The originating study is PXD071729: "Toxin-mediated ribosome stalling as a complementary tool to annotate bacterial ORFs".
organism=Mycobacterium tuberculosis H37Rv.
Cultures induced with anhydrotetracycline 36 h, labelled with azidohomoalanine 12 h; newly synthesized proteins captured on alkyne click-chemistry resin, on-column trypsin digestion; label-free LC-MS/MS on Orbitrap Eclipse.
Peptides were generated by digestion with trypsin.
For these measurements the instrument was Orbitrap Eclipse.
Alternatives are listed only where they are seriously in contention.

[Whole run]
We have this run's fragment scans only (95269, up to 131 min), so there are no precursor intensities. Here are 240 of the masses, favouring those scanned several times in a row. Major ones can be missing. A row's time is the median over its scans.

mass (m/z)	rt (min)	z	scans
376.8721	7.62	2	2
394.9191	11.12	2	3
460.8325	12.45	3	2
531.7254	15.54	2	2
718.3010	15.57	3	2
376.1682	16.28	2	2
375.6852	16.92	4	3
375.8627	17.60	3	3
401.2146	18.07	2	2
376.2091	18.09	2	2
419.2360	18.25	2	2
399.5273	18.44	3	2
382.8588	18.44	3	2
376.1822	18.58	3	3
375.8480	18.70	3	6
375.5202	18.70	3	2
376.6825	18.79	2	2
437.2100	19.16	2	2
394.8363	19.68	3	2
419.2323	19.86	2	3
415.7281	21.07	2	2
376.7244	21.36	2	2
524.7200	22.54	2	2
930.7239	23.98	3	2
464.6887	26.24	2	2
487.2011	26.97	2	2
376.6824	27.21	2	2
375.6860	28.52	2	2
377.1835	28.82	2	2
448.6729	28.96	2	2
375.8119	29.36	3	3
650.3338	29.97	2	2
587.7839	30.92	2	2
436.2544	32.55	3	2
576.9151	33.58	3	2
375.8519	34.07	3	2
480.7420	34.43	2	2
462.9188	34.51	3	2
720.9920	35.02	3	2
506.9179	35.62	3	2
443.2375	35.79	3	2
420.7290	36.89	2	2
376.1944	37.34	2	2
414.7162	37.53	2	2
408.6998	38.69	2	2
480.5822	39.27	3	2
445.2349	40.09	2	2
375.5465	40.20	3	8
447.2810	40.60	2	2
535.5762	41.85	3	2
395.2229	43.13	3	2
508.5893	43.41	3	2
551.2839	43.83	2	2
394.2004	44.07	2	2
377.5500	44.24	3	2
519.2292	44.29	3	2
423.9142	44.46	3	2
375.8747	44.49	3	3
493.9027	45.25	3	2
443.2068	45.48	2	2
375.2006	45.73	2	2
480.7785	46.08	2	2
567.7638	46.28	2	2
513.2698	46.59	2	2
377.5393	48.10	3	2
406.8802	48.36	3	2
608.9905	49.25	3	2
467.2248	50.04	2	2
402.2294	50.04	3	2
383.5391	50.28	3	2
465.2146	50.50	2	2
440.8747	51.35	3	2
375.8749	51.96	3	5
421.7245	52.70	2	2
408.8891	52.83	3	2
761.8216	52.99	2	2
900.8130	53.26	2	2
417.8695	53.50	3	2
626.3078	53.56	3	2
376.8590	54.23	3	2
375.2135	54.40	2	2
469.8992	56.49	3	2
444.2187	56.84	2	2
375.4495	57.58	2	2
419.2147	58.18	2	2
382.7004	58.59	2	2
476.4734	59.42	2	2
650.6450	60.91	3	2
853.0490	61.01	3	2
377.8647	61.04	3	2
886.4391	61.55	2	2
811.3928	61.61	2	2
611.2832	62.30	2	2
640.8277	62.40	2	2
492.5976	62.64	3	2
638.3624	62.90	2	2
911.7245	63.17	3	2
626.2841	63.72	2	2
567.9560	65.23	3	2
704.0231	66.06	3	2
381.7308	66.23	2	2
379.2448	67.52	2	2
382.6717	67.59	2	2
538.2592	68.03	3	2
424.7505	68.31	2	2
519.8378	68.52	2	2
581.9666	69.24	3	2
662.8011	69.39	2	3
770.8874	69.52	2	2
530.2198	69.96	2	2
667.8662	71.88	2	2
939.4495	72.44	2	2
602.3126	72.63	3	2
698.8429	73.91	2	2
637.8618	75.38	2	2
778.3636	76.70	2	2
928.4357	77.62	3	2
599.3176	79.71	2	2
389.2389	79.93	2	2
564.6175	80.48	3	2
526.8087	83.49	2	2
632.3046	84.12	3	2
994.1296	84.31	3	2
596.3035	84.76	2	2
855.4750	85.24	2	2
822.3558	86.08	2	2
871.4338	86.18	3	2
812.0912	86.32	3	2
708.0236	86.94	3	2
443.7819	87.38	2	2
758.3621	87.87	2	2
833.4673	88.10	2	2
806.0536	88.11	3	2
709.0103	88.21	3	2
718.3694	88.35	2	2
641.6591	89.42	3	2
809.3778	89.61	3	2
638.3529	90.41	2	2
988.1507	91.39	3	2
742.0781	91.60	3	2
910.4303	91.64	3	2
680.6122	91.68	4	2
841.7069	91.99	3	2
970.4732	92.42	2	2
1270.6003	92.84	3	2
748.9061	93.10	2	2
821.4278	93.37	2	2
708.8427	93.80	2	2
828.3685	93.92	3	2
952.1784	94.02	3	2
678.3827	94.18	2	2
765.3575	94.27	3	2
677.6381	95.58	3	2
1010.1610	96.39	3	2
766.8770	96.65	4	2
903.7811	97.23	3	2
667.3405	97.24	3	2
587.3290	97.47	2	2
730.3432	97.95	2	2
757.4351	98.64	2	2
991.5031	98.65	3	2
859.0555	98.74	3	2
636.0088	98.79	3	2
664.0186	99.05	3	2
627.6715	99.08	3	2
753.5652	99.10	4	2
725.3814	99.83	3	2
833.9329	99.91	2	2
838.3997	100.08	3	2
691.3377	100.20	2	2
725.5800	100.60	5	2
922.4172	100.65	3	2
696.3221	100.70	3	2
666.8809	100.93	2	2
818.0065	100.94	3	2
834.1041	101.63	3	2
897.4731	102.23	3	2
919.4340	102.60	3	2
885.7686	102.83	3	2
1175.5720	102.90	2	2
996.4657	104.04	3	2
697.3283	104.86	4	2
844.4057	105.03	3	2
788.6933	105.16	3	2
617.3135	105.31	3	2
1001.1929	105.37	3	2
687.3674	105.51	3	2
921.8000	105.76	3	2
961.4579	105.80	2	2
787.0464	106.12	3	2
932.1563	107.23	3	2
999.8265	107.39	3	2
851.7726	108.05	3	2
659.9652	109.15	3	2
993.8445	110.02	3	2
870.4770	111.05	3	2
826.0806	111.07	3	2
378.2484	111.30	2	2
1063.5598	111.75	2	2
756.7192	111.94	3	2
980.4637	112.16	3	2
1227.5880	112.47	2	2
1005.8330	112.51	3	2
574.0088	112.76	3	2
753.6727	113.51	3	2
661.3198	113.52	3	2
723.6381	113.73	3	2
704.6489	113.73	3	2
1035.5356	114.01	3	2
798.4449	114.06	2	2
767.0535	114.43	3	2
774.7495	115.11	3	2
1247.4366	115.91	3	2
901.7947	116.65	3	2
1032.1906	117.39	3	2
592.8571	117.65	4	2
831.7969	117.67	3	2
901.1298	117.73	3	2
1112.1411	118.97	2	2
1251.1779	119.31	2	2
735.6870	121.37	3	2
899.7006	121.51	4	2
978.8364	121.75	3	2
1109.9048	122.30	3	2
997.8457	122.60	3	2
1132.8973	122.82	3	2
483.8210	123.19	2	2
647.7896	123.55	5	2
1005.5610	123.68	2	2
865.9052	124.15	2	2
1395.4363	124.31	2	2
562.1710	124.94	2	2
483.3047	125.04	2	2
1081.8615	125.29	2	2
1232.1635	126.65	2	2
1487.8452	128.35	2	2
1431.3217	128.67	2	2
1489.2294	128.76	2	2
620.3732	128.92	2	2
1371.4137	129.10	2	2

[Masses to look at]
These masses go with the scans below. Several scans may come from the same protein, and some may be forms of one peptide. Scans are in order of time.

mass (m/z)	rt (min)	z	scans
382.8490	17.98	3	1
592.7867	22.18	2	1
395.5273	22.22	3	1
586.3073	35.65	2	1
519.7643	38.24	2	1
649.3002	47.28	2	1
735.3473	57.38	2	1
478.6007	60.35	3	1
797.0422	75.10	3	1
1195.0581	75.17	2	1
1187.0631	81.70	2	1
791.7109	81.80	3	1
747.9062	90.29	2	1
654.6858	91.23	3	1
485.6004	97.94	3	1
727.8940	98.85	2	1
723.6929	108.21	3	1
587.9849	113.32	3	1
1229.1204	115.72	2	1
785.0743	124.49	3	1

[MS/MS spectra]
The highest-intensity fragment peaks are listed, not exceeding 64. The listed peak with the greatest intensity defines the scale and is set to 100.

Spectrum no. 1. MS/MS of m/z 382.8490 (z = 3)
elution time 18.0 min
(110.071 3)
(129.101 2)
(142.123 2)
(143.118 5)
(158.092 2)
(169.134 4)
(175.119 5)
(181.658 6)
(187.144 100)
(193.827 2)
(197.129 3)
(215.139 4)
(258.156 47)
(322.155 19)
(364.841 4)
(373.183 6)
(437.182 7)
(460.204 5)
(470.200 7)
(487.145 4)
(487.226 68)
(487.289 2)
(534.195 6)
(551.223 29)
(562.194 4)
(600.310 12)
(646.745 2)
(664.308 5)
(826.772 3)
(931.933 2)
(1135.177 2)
Assigned peaks: no ion series assigned
Peptide: no reliable match

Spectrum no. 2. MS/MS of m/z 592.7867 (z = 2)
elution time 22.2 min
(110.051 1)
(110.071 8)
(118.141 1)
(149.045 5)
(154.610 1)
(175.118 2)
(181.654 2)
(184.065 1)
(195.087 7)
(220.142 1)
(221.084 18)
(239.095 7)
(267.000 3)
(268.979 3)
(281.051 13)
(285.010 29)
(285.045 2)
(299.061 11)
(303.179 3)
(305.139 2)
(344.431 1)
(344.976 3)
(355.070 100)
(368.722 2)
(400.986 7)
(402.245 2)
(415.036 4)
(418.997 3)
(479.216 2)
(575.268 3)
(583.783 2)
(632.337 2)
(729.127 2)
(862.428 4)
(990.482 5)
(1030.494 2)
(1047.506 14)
Assigned peaks: y1 at 175.118, y2 at 303.179, y5 at 632.337, y7 at 862.428, y8 at 990.482, y9 at 1047.506, b2 at 195.087, y9-NH3 at 1030.494, b3-H2O at 305.139, precursor-H2O^2 at 583.783, Imm-H at 110.071
Peptide: HGQTELSEQR, secure, 99%

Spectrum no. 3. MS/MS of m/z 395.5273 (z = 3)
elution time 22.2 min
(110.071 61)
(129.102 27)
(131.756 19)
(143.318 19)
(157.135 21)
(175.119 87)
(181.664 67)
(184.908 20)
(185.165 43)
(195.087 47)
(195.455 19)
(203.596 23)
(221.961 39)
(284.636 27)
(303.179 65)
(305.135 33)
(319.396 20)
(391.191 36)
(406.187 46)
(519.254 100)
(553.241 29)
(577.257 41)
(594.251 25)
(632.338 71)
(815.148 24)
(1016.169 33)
The same neutral mass as scan 2, in a different charge state and at about the same time. Recurring here: scan 2's b2, y1, y2 and y5.
Assigned peaks: y1 at 175.119, y2 at 303.179, y4 at 519.254, y5 at 632.338, b2 at 195.087, b5 at 553.241, b3-H2O at 305.135, b4-H2O at 406.187, b4-H2O^2 at 203.596, Imm-H at 110.071
Peptide: HGQTELSEQR, secure, 99%

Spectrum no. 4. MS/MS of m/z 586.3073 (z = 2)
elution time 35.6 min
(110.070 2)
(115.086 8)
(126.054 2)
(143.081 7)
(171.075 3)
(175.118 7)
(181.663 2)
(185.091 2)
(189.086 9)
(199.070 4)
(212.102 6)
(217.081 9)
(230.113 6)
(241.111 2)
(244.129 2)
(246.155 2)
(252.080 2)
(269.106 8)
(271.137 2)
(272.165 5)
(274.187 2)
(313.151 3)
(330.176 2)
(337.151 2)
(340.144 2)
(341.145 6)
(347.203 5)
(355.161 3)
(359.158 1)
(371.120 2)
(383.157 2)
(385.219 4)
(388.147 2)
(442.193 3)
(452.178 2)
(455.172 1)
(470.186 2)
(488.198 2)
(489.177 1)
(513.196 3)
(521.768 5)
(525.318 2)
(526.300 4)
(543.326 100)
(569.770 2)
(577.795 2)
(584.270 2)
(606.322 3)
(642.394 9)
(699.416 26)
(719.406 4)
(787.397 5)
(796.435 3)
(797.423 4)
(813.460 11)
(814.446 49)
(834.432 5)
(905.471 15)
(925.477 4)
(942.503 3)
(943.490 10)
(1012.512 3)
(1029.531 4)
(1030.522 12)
Assigned peaks: y1 at 175.118, y2 at 246.155, y3 at 347.203, y5 at 543.326, y6 at 642.394, y7 at 699.416, y8 at 813.460, y9 at 942.503, y10 at 1029.531, b2 at 143.081, b3 at 230.113, b4 at 359.158, y3-NH3 at 330.176, y5-H2O at 525.318, y5-NH3 at 526.300, y8-NH3 at 796.435, y9-NH3 at 925.477, y10-NH3 at 1012.512, b3-H2O at 212.102, b4-H2O at 341.145, b6-NH3 at 513.196, a2 at 115.086, precursor-NH3^2 at 577.795, int SE-CO at 189.086, int SE-H2O at 199.070, int SE at 217.081, int SENG at 388.147
Peptide: AASENGVPVTAR, secure, 99%
Looks chimeric with: MHADLAATTSR [z=2] - b2 at 269.106, b3 at 340.144, b4 at 455.172, y6 at 606.322, y7 at 719.406, y8 at 834.432, y9 at 905.471

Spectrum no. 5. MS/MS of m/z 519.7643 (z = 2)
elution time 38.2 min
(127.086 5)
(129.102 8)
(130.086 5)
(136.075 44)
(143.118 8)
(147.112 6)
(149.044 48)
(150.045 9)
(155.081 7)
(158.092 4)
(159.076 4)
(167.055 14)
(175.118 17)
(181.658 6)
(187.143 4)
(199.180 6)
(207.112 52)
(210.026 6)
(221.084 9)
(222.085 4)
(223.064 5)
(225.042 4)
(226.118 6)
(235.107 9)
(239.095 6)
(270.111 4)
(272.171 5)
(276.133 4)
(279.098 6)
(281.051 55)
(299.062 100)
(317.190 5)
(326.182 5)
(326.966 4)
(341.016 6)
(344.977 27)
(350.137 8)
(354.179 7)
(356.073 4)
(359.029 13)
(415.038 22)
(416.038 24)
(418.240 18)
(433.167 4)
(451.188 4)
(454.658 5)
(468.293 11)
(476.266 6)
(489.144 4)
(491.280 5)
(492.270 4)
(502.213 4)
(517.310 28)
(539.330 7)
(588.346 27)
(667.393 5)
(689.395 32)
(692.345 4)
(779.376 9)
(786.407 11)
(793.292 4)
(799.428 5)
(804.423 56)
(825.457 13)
Assigned peaks: y1 at 175.118, y3 at 317.190, y4 at 418.240, y5 at 517.310, y6 at 588.346, y7 at 689.395, y8 at 804.423, b2 at 235.107, b3 at 350.137, b4 at 451.188, y1-NH3 at 158.092, y8-H2O at 786.407, b4-H2O at 433.167, a2 at 207.112, Imm-Y at 136.075
Peptide: AYDTAVTAAR, secure, 99%

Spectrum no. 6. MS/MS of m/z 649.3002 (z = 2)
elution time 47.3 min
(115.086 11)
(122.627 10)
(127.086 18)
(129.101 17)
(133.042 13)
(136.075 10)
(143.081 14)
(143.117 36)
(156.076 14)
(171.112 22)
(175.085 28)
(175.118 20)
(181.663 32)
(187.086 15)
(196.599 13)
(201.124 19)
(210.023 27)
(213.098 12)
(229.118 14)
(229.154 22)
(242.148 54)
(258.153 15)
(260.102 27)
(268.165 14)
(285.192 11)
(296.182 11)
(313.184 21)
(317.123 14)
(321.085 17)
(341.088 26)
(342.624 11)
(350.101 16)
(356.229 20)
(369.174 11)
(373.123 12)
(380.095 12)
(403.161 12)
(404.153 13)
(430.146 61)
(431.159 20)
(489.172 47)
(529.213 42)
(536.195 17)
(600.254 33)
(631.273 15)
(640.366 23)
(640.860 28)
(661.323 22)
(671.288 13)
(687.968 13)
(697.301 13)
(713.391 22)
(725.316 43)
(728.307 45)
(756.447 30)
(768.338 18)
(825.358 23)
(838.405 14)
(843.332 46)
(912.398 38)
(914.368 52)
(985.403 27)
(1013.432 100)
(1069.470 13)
Assigned peaks: y1 at 156.076, y2 at 213.098, y3 at 373.123, y4 at 430.146, y5 at 529.213, y6 at 600.254, y7 at 671.288, y8 at 728.307, y9 at 843.332, y10 at 914.368, y11 at 985.403, b2 at 171.112, b3 at 242.148, b4 at 313.184, a2 at 143.117, a4 at 285.192, int VGC[+57.0215] at 317.123, Imm-C(cam) at 133.042
Peptide: GLAAAADGAAVGC[+57.0215]GH, secure, 99%

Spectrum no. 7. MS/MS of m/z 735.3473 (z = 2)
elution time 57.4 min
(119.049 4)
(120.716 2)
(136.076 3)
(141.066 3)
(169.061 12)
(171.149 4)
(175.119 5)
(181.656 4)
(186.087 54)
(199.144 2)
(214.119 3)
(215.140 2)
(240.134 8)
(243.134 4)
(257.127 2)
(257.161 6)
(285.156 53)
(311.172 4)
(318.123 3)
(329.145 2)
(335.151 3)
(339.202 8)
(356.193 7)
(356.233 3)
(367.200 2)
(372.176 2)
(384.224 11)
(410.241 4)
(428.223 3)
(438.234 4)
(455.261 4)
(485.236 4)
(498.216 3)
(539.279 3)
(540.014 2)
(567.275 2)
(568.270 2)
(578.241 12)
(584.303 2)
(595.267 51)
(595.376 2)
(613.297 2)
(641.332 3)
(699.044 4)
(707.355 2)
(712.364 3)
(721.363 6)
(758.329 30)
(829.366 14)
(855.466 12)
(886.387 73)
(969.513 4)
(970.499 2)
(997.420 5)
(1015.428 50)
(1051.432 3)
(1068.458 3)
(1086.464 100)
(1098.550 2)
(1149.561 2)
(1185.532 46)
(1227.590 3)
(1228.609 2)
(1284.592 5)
Assigned peaks: y1 at 175.119, y2 at 335.151, y3 at 498.216, y4 at 595.267, y5 at 758.329, y6 at 829.366, y7 at 886.387, y8 at 1015.428, y9 at 1086.464, y10 at 1185.532, y11 at 1284.592, b2 at 186.087, b3 at 285.156, b4 at 384.224, b5 at 455.261, b6 at 584.303, b7 at 641.332, b8 at 712.364, y2-NH3 at 318.123, y4-NH3 at 578.241, y8-H2O at 997.420, y9-H2O at 1068.458, b2-NH3 at 169.061, b4-NH3 at 367.200, b5-NH3 at 438.234, b6-NH3 at 567.275, a3 at 257.161, int VV-CO at 171.149, int VV at 199.144, int NV at 214.119, int AEGA at 329.145, Imm-Y at 136.076
Peptide: ANVVAEGAYPYC[+57.0215]R, secure, 99%

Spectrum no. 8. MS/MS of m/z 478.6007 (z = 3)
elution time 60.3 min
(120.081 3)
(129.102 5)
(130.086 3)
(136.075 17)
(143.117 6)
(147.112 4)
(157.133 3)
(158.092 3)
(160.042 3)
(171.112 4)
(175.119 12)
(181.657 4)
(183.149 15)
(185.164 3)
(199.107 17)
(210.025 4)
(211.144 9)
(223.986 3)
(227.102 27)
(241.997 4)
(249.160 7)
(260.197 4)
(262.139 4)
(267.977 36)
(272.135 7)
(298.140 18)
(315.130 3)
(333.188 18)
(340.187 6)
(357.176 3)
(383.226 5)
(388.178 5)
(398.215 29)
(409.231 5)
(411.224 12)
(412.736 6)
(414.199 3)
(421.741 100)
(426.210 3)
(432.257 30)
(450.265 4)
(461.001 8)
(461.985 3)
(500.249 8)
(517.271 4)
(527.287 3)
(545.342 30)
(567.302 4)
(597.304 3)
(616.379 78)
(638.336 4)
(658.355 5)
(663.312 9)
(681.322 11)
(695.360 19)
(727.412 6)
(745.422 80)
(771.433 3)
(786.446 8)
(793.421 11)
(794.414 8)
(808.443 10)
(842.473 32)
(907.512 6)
Assigned peaks: y1 at 175.119, y3 at 409.231, y5 at 567.302, y6 at 638.336, y7 at 695.360, y8 at 808.443, y9 at 907.512, b2 at 171.112, b4 at 357.176, b6 at 527.287, y1-NH3 at 158.092, a2 at 143.117
Peptide: IGDAAVVIGASAPHR, probable, 90%
Looks chimeric with: LPEALVSAR [z=2] - b2 at 211.144, y3 at 333.188, b3 at 340.187, b4 at 411.224, y4 at 432.257, y5 at 545.342, y6 at 616.379, y7 at 745.422, y8 at 842.473

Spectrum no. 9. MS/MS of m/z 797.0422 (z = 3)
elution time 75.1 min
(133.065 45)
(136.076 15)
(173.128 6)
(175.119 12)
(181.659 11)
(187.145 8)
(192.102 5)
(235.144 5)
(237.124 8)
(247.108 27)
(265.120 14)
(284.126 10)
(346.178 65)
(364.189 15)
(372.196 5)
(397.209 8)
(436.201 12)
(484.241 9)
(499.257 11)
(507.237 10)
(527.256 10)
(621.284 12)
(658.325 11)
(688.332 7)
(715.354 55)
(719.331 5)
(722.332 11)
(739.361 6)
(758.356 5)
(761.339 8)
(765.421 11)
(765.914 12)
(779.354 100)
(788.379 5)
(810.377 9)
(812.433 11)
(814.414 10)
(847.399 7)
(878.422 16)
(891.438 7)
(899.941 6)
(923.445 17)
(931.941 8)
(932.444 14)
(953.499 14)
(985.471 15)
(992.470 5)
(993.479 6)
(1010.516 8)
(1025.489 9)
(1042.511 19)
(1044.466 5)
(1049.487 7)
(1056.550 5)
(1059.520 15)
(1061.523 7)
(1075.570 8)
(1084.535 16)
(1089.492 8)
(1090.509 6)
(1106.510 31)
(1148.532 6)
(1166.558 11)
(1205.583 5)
Assigned peaks: y1 at 175.119, y4 at 436.201, y5 at 507.237, y6 at 621.284, y7 at 722.332, y8 at 779.354, y9 at 878.422, y10 at 992.470, y11 at 1049.487, y12 at 1106.510, y13 at 1205.583, y20^2 at 931.941, b2 at 265.120, b3 at 364.189, b4 at 527.256, b7 at 810.377, y8-CH4SO at 715.354, y8-H2O at 761.339, y12-CH4SO at 1042.511, y12-NH3 at 1089.492, y20-CH4SO^2 at 899.941, b2-H2O at 247.108, b3-H2O at 346.178, b11-H2O at 1166.558, a2 at 237.124, a4 at 499.257, int PGE at 284.126, int PGEL at 397.209, int PGELS at 484.241, Imm-Y at 136.076, y20^2 13C at 932.444, y10 13C at 993.479
Peptide: YTVYPGELSSSVGGNVGTNAGGM[+15.9949]R, secure, 99%

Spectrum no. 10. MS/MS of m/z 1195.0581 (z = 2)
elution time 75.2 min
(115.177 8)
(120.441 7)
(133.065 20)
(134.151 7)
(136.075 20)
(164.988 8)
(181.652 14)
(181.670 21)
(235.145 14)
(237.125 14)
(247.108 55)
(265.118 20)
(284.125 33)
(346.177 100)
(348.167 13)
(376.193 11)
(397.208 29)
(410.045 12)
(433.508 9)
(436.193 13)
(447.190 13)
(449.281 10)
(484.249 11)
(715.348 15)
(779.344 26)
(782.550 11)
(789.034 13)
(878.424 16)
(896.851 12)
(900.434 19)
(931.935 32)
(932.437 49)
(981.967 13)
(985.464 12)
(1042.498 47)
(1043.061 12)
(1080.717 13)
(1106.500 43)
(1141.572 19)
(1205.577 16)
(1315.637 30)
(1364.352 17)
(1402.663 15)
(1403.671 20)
Same neutral mass as scan 9, in a different charge state and at about the same time. Shared peaks include that scan's b2, y4, y8, y9, y12, y13 and y20^2.
Assigned peaks: y4 at 436.193, y8 at 779.344, y9 at 878.424, y12 at 1106.500, y13 at 1205.577, y20^2 at 931.935, b2 at 265.118, y8-CH4SO at 715.348, y12-CH4SO at 1042.498, y13-CH4SO at 1141.572, y15-CH4SO at 1315.637, y16-CH4SO at 1402.663, b2-H2O at 247.108, b3-H2O at 346.177, a2 at 237.125, int PGE at 284.125, int PGEL at 397.208, int YPGE at 447.190, Imm-Y at 136.075, y20^2 13C at 932.437, y16-CH4SO 13C at 1403.671
Peptide: YTVYPGELSSSVGGNVGTNAGGM[+15.9949]R, probable, 90%

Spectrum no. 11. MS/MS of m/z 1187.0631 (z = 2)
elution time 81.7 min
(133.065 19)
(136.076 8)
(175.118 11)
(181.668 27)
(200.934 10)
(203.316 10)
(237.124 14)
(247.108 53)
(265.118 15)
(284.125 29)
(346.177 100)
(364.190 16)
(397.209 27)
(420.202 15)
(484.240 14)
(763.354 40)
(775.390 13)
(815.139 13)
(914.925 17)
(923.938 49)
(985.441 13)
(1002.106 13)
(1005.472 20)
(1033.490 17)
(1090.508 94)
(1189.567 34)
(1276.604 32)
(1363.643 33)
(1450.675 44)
Against scan 10, this peptide measures about 15.99 Da lighter. Shared peaks include that scan's b2. Moved by the same mass, divided by the ion's charge: scan 10's y4 to 420.202, y8 to 763.354, y12 to 1090.508, y13 to 1189.567, y20^2 to 923.938.
Assigned peaks: y1 at 175.118, y4 at 420.202, y8 at 763.354, y11 at 1033.490, y12 at 1090.508, y13 at 1189.567, y14 at 1276.604, y15 at 1363.643, y16 at 1450.675, y20^2 at 923.938, y21^2 at 1005.472, b2 at 265.118, b3 at 364.190, y20-H2O^2 at 914.925, b2-H2O at 247.108, b3-H2O at 346.177, a2 at 237.124, int PGE at 284.125, int PGEL at 397.209, int PGELS at 484.240, Imm-Y at 136.076
Peptide: YTVYPGELSSSVGGNVGTNAGGMR, secure, 99%

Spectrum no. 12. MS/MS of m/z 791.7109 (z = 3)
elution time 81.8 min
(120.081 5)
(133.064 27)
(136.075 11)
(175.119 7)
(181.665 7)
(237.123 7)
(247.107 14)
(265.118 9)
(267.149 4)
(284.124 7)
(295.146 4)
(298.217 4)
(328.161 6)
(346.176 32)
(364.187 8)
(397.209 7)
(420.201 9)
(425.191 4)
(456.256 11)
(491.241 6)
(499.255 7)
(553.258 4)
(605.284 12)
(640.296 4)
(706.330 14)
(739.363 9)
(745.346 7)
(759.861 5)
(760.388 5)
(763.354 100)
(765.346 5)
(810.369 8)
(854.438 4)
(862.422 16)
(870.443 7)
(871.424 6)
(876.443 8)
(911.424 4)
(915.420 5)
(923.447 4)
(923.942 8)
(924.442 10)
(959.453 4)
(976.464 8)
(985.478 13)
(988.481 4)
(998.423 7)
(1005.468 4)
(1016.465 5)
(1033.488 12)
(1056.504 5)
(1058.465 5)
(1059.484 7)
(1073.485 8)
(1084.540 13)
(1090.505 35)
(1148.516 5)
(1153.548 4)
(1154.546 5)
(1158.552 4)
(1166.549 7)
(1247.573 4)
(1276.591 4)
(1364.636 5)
The same neutral mass as scan 11, in a different charge state and at about the same time. The peaks in common include that scan's b3, y1, y4, y8, y11, y12, y20^2 and y21^2.
Assigned peaks: y1 at 175.119, y4 at 420.201, y5 at 491.241, y6 at 605.284, y7 at 706.330, y8 at 763.354, y9 at 862.422, y10 at 976.464, y11 at 1033.488, y12 at 1090.505, y20^2 at 923.942, y21^2 at 1005.468, b2 at 265.118, b3 at 364.187, b7 at 810.369, b8 at 923.447, y8-H2O at 745.346, y11-NH3 at 1016.465, y12-NH3 at 1073.485, y20-NH3^2 at 915.420, b2-H2O at 247.107, b3-H2O at 346.176, b11-H2O at 1166.549, a2 at 237.123, int PGE at 284.124, int VGGN at 328.161, int PGEL at 397.209, Imm-Y at 136.075, y20^2 13C at 924.442
Peptide: YTVYPGELSSSVGGNVGTNAGGMR, secure, 99%

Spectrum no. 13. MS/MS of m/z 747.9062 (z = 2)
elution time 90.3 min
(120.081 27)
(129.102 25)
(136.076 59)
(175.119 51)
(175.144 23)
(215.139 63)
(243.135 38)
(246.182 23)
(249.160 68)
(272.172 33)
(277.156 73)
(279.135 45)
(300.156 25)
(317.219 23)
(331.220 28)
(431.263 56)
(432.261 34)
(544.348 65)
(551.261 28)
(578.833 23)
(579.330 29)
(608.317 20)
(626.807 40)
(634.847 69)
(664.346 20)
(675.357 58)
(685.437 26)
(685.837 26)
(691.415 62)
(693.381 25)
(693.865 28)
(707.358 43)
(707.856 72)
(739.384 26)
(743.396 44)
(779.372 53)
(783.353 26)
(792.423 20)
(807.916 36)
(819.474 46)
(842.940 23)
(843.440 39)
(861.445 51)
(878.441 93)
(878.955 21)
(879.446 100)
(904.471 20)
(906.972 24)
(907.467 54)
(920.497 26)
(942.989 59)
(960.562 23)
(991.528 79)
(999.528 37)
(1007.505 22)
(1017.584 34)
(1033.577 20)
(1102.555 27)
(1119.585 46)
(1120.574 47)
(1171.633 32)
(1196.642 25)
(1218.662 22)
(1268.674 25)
Assigned peaks: y1 at 175.119, y5 at 608.317, y7 at 792.423, y8 at 920.497, y9 at 991.528, y10 at 1119.585, y11 at 1218.662, b2 at 277.156, y10-NH3 at 1102.555, a2 at 249.160, precursor-NH3^2 at 739.384, Imm-F at 120.081, Imm-Y at 136.076
Peptide: LYVQAQALASQFR, secure, 99%

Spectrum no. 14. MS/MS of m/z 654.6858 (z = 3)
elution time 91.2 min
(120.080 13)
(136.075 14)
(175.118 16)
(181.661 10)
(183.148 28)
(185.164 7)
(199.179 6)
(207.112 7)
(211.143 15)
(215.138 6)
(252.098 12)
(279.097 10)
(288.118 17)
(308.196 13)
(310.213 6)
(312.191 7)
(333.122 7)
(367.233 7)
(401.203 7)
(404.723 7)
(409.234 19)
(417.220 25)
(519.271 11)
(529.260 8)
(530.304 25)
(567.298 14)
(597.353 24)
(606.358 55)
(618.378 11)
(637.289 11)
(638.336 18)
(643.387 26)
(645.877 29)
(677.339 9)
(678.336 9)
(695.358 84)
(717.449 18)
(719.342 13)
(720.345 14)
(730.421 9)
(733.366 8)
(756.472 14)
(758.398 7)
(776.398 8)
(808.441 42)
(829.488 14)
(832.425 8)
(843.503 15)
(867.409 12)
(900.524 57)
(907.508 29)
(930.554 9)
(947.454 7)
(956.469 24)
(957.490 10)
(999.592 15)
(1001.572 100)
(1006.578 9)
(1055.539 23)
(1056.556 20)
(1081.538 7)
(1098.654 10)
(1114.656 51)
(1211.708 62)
Compared with scan 8, this peptide measures about 528.26 Da heavier. Shared peaks include that scan's y1, y3, y5, y6, y7, y8 and y9. Moved by the same mass: scan 8's b6 to 1055.539 (b11 here).
Assigned peaks: y1 at 175.118, y3 at 409.234, y5 at 567.298, y6 at 638.336, y7 at 695.358, y8 at 808.441, y8^2 at 404.723, y9 at 907.508, y10 at 1006.578, b3 at 288.118, b4 at 401.203, b5 at 529.260, b10 at 956.469, b11 at 1055.539, y7-NH3 at 678.336, y11-H2O^2 at 530.304
Peptide: TGELQIGDAAVVIGASAPHR, secure, 99%

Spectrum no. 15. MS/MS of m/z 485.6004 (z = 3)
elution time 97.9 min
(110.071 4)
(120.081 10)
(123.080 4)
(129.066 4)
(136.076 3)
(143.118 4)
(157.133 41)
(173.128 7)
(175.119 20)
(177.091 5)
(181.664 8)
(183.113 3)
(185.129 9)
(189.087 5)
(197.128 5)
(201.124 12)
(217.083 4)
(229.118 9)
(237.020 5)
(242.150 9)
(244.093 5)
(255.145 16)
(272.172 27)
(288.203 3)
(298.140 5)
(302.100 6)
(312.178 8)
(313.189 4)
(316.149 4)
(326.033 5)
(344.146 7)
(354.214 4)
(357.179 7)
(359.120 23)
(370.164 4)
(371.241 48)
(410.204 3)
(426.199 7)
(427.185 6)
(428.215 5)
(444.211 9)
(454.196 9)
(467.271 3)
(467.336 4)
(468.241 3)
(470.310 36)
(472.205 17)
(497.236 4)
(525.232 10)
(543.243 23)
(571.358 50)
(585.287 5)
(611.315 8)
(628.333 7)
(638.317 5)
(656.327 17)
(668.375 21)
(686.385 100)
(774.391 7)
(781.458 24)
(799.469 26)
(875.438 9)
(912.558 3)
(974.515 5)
Assigned peaks: y1 at 175.119, y2 at 272.172, y3 at 371.241, y4 at 470.310, y5 at 571.358, y6 at 686.385, y7 at 799.469, y8 at 912.558, b2 at 185.129, b3 at 242.150, b4 at 313.189, b5 at 428.215, b6 at 543.243, b7 at 656.327, y2-NH3 at 255.145, y3-NH3 at 354.214, y6-H2O at 668.375, y7-H2O at 781.458, b5-H2O at 410.204, b6-H2O at 525.232, b7-H2O at 638.317, a2 at 157.133, a7 at 628.333, int GA at 129.066, int TV-CO at 173.128, int TV-H2O at 183.113, int DT-CO at 189.087, int VP at 197.128, int TV at 201.124, int DT at 217.083, int DI at 229.118, int GAD at 244.093, int DTV-H2O at 298.140, int ADD at 302.100, int DTV at 316.149, int DDI at 344.146, int LGAD at 357.179, int GADD at 359.120
Peptide: ALGADDIIDTVVPR, secure, 99%

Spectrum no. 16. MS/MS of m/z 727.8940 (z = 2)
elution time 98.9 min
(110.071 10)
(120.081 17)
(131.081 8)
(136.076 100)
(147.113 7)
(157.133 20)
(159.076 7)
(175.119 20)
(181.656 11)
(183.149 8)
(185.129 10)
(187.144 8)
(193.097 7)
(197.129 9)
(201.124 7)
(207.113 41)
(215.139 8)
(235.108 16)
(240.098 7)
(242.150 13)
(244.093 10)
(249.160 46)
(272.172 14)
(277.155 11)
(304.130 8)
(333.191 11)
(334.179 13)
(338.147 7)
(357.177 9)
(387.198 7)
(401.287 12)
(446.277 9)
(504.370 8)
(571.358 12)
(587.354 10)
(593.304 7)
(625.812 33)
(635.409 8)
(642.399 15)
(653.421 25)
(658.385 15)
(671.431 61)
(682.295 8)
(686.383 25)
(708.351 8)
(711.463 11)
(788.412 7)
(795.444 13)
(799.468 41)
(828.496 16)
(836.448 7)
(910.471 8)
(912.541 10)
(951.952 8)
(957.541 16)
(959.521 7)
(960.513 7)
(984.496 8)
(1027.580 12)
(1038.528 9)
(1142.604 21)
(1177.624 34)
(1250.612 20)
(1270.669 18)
The same neutral mass as scan 15, at another charge. Shared peaks include that scan's b2, b3, y1, y2, y5, y6 and y7.
Assigned peaks: y1 at 175.119, y2 at 272.172, y5 at 571.358, y6 at 686.383, y7 at 799.468, y9 at 1027.580, y10 at 1142.604, y12 at 1270.669, b2 at 185.129, b3 at 242.150, a2 at 157.133, int GAD at 244.093, int LGAD at 357.177
Peptide: ALGADDIIDTVVPR, secure, 99%
Looks chimeric with: LYGYEVSPVLWK [z=2] - y1 at 147.113, b2 at 277.155, y2 at 333.191, b3 at 334.179, y3 at 446.277, y5 at 642.399, y7 at 828.496, y8 at 957.541, y10 at 1177.624

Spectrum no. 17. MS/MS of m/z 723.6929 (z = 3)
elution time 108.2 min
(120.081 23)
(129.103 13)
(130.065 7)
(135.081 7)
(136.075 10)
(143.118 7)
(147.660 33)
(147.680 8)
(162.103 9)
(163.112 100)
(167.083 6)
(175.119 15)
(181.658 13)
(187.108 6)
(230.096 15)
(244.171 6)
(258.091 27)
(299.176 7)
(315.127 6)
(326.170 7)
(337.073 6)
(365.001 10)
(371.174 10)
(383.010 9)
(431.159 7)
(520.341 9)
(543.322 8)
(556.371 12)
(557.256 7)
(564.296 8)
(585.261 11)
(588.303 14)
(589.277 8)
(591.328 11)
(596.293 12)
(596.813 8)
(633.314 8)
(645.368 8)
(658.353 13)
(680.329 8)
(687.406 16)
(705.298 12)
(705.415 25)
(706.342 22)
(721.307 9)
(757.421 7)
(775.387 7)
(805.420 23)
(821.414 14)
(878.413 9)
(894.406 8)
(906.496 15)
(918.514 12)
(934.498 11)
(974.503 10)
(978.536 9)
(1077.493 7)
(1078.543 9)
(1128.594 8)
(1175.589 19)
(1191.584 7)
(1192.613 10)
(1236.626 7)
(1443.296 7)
Assigned peaks: no ion series assigned
Peptide: none found

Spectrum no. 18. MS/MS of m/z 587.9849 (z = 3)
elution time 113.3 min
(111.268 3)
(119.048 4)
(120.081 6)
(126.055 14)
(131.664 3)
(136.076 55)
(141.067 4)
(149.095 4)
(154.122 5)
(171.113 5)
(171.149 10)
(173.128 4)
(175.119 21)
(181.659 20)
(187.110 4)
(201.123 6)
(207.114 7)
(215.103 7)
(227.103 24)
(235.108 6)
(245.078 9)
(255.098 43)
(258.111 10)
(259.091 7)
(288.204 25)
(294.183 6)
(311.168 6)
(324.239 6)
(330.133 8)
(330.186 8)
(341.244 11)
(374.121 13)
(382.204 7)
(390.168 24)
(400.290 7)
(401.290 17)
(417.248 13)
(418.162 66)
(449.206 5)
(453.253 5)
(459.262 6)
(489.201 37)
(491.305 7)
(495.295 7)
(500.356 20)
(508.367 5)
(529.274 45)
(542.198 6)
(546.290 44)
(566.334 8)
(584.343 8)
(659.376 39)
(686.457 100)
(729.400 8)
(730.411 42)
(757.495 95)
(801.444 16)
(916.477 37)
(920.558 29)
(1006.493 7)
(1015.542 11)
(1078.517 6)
Assigned peaks: y1 at 175.119, y2 at 288.204, y3 at 417.248, y4 at 546.290, y5 at 659.376, y5^2 at 330.186, y6 at 730.411, y7 at 801.444, y8 at 916.477, y9 at 1015.542, b7 at 584.343, b6-H2O at 495.295, b7-H2O at 566.334, b8-H2O at 729.400, int DAA at 258.111, int AYVD at 449.206, Imm-Y at 136.076
Peptide: AGALTVAYVDAALEELR, secure, 99%

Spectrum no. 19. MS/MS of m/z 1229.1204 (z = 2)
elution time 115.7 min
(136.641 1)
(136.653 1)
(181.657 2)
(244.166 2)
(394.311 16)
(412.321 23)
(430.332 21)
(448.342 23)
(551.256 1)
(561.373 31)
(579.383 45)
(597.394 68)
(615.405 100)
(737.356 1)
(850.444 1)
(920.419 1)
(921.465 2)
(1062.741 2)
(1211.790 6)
Assigned peaks: y2 at 244.166, b5 at 551.256, b7 at 737.356, b8 at 850.444, b9 at 921.465
Peptide: LDHNASVLAPFADFDQVMAAVPK with an M+1 precursor, uncertain, 60%; or something else, uncertain, 40%

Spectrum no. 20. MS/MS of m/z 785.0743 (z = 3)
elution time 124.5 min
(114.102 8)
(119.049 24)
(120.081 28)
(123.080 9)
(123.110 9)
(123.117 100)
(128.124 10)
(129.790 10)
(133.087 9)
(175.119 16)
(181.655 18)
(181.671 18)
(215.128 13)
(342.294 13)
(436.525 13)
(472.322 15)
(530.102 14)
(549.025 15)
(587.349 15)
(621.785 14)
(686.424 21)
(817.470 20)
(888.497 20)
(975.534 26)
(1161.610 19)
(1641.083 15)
Assigned peaks: y1 at 175.119, y4 at 472.322, y5 at 587.349, y6 at 686.424, y7 at 817.470, y8 at 888.497, y9 at 975.534, y11 at 1161.610
Peptide: ASPTSPPEQVVVDASAMVDLLAR, probable, 90%

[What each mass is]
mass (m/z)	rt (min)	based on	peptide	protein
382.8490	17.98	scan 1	unassigned	-
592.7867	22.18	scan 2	HGQTELSEQR	Rv2228c
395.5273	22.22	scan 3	HGQTELSEQR	Rv2228c
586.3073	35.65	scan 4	AASENGVPVTAR	Rv2280
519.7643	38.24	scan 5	AYDTAVTAAR	Rv2228c
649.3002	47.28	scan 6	GLAAAADGAAVGC[+57.0215]GH	Rv2280
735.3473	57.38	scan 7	ANVVAEGAYPYC[+57.0215]R	moaE1
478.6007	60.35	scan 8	IGDAAVVIGASAPHR	moaE1
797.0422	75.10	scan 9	YTVYPGELSSSVGGNVGTNAGGM[+15.9949]R	Rv2280
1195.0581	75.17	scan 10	YTVYPGELSSSVGGNVGTNAGGM[+15.9949]R	Rv2280
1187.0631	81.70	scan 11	YTVYPGELSSSVGGNVGTNAGGMR	Rv2280
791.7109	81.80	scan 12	YTVYPGELSSSVGGNVGTNAGGMR	Rv2280
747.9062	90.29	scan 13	LYVQAQALASQFR	Rv2228c
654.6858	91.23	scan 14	TGELQIGDAAVVIGASAPHR	moaE1
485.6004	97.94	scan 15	ALGADDIIDTVVPR	Rv2280
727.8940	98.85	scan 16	ALGADDIIDTVVPR	Rv2280
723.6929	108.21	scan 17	unassigned	-
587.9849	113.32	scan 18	AGALTVAYVDAALEELR	vapC3
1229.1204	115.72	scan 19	LDHNASVLAPFADFDQVMAAVPK with an M+1 precursor (uncertain)	Rv2280, if the peptide is right
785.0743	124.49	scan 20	ASPTSPPEQVVVDASAMVDLLAR	vapC3

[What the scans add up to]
- Scans 2, 3, 5 and 13: 3 peptides of Bifunctional protein Rv2228c (Rv2228c, P9WLH5). These scans cover residues 95-107, 172-181 and 223-232 of its 364 residues.
- Scans 4, 6, 9, 10, 11, 12, 15 and 16: 4 peptides of Uncharacterized FAD-linked oxidoreductase Rv2280 (Rv2280, P9WIT1). These scans cover residues 58-69, 128-151, 336-349 and 361-375 of its 459 residues. Scan 19 may belong here too.
- Scans 7, 8 and 14: 3 peptides of Molybdopterin synthase catalytic subunit 1 (moaE1, P9WJR3). These scans cover residues 2-14 and 91-110 of its 147 residues.
- Scans 18 and 20: 2 peptides of Ribonuclease VapC3 (vapC3, P9WFB7). These scans cover residues 3-25 and 62-78 of its 137 residues.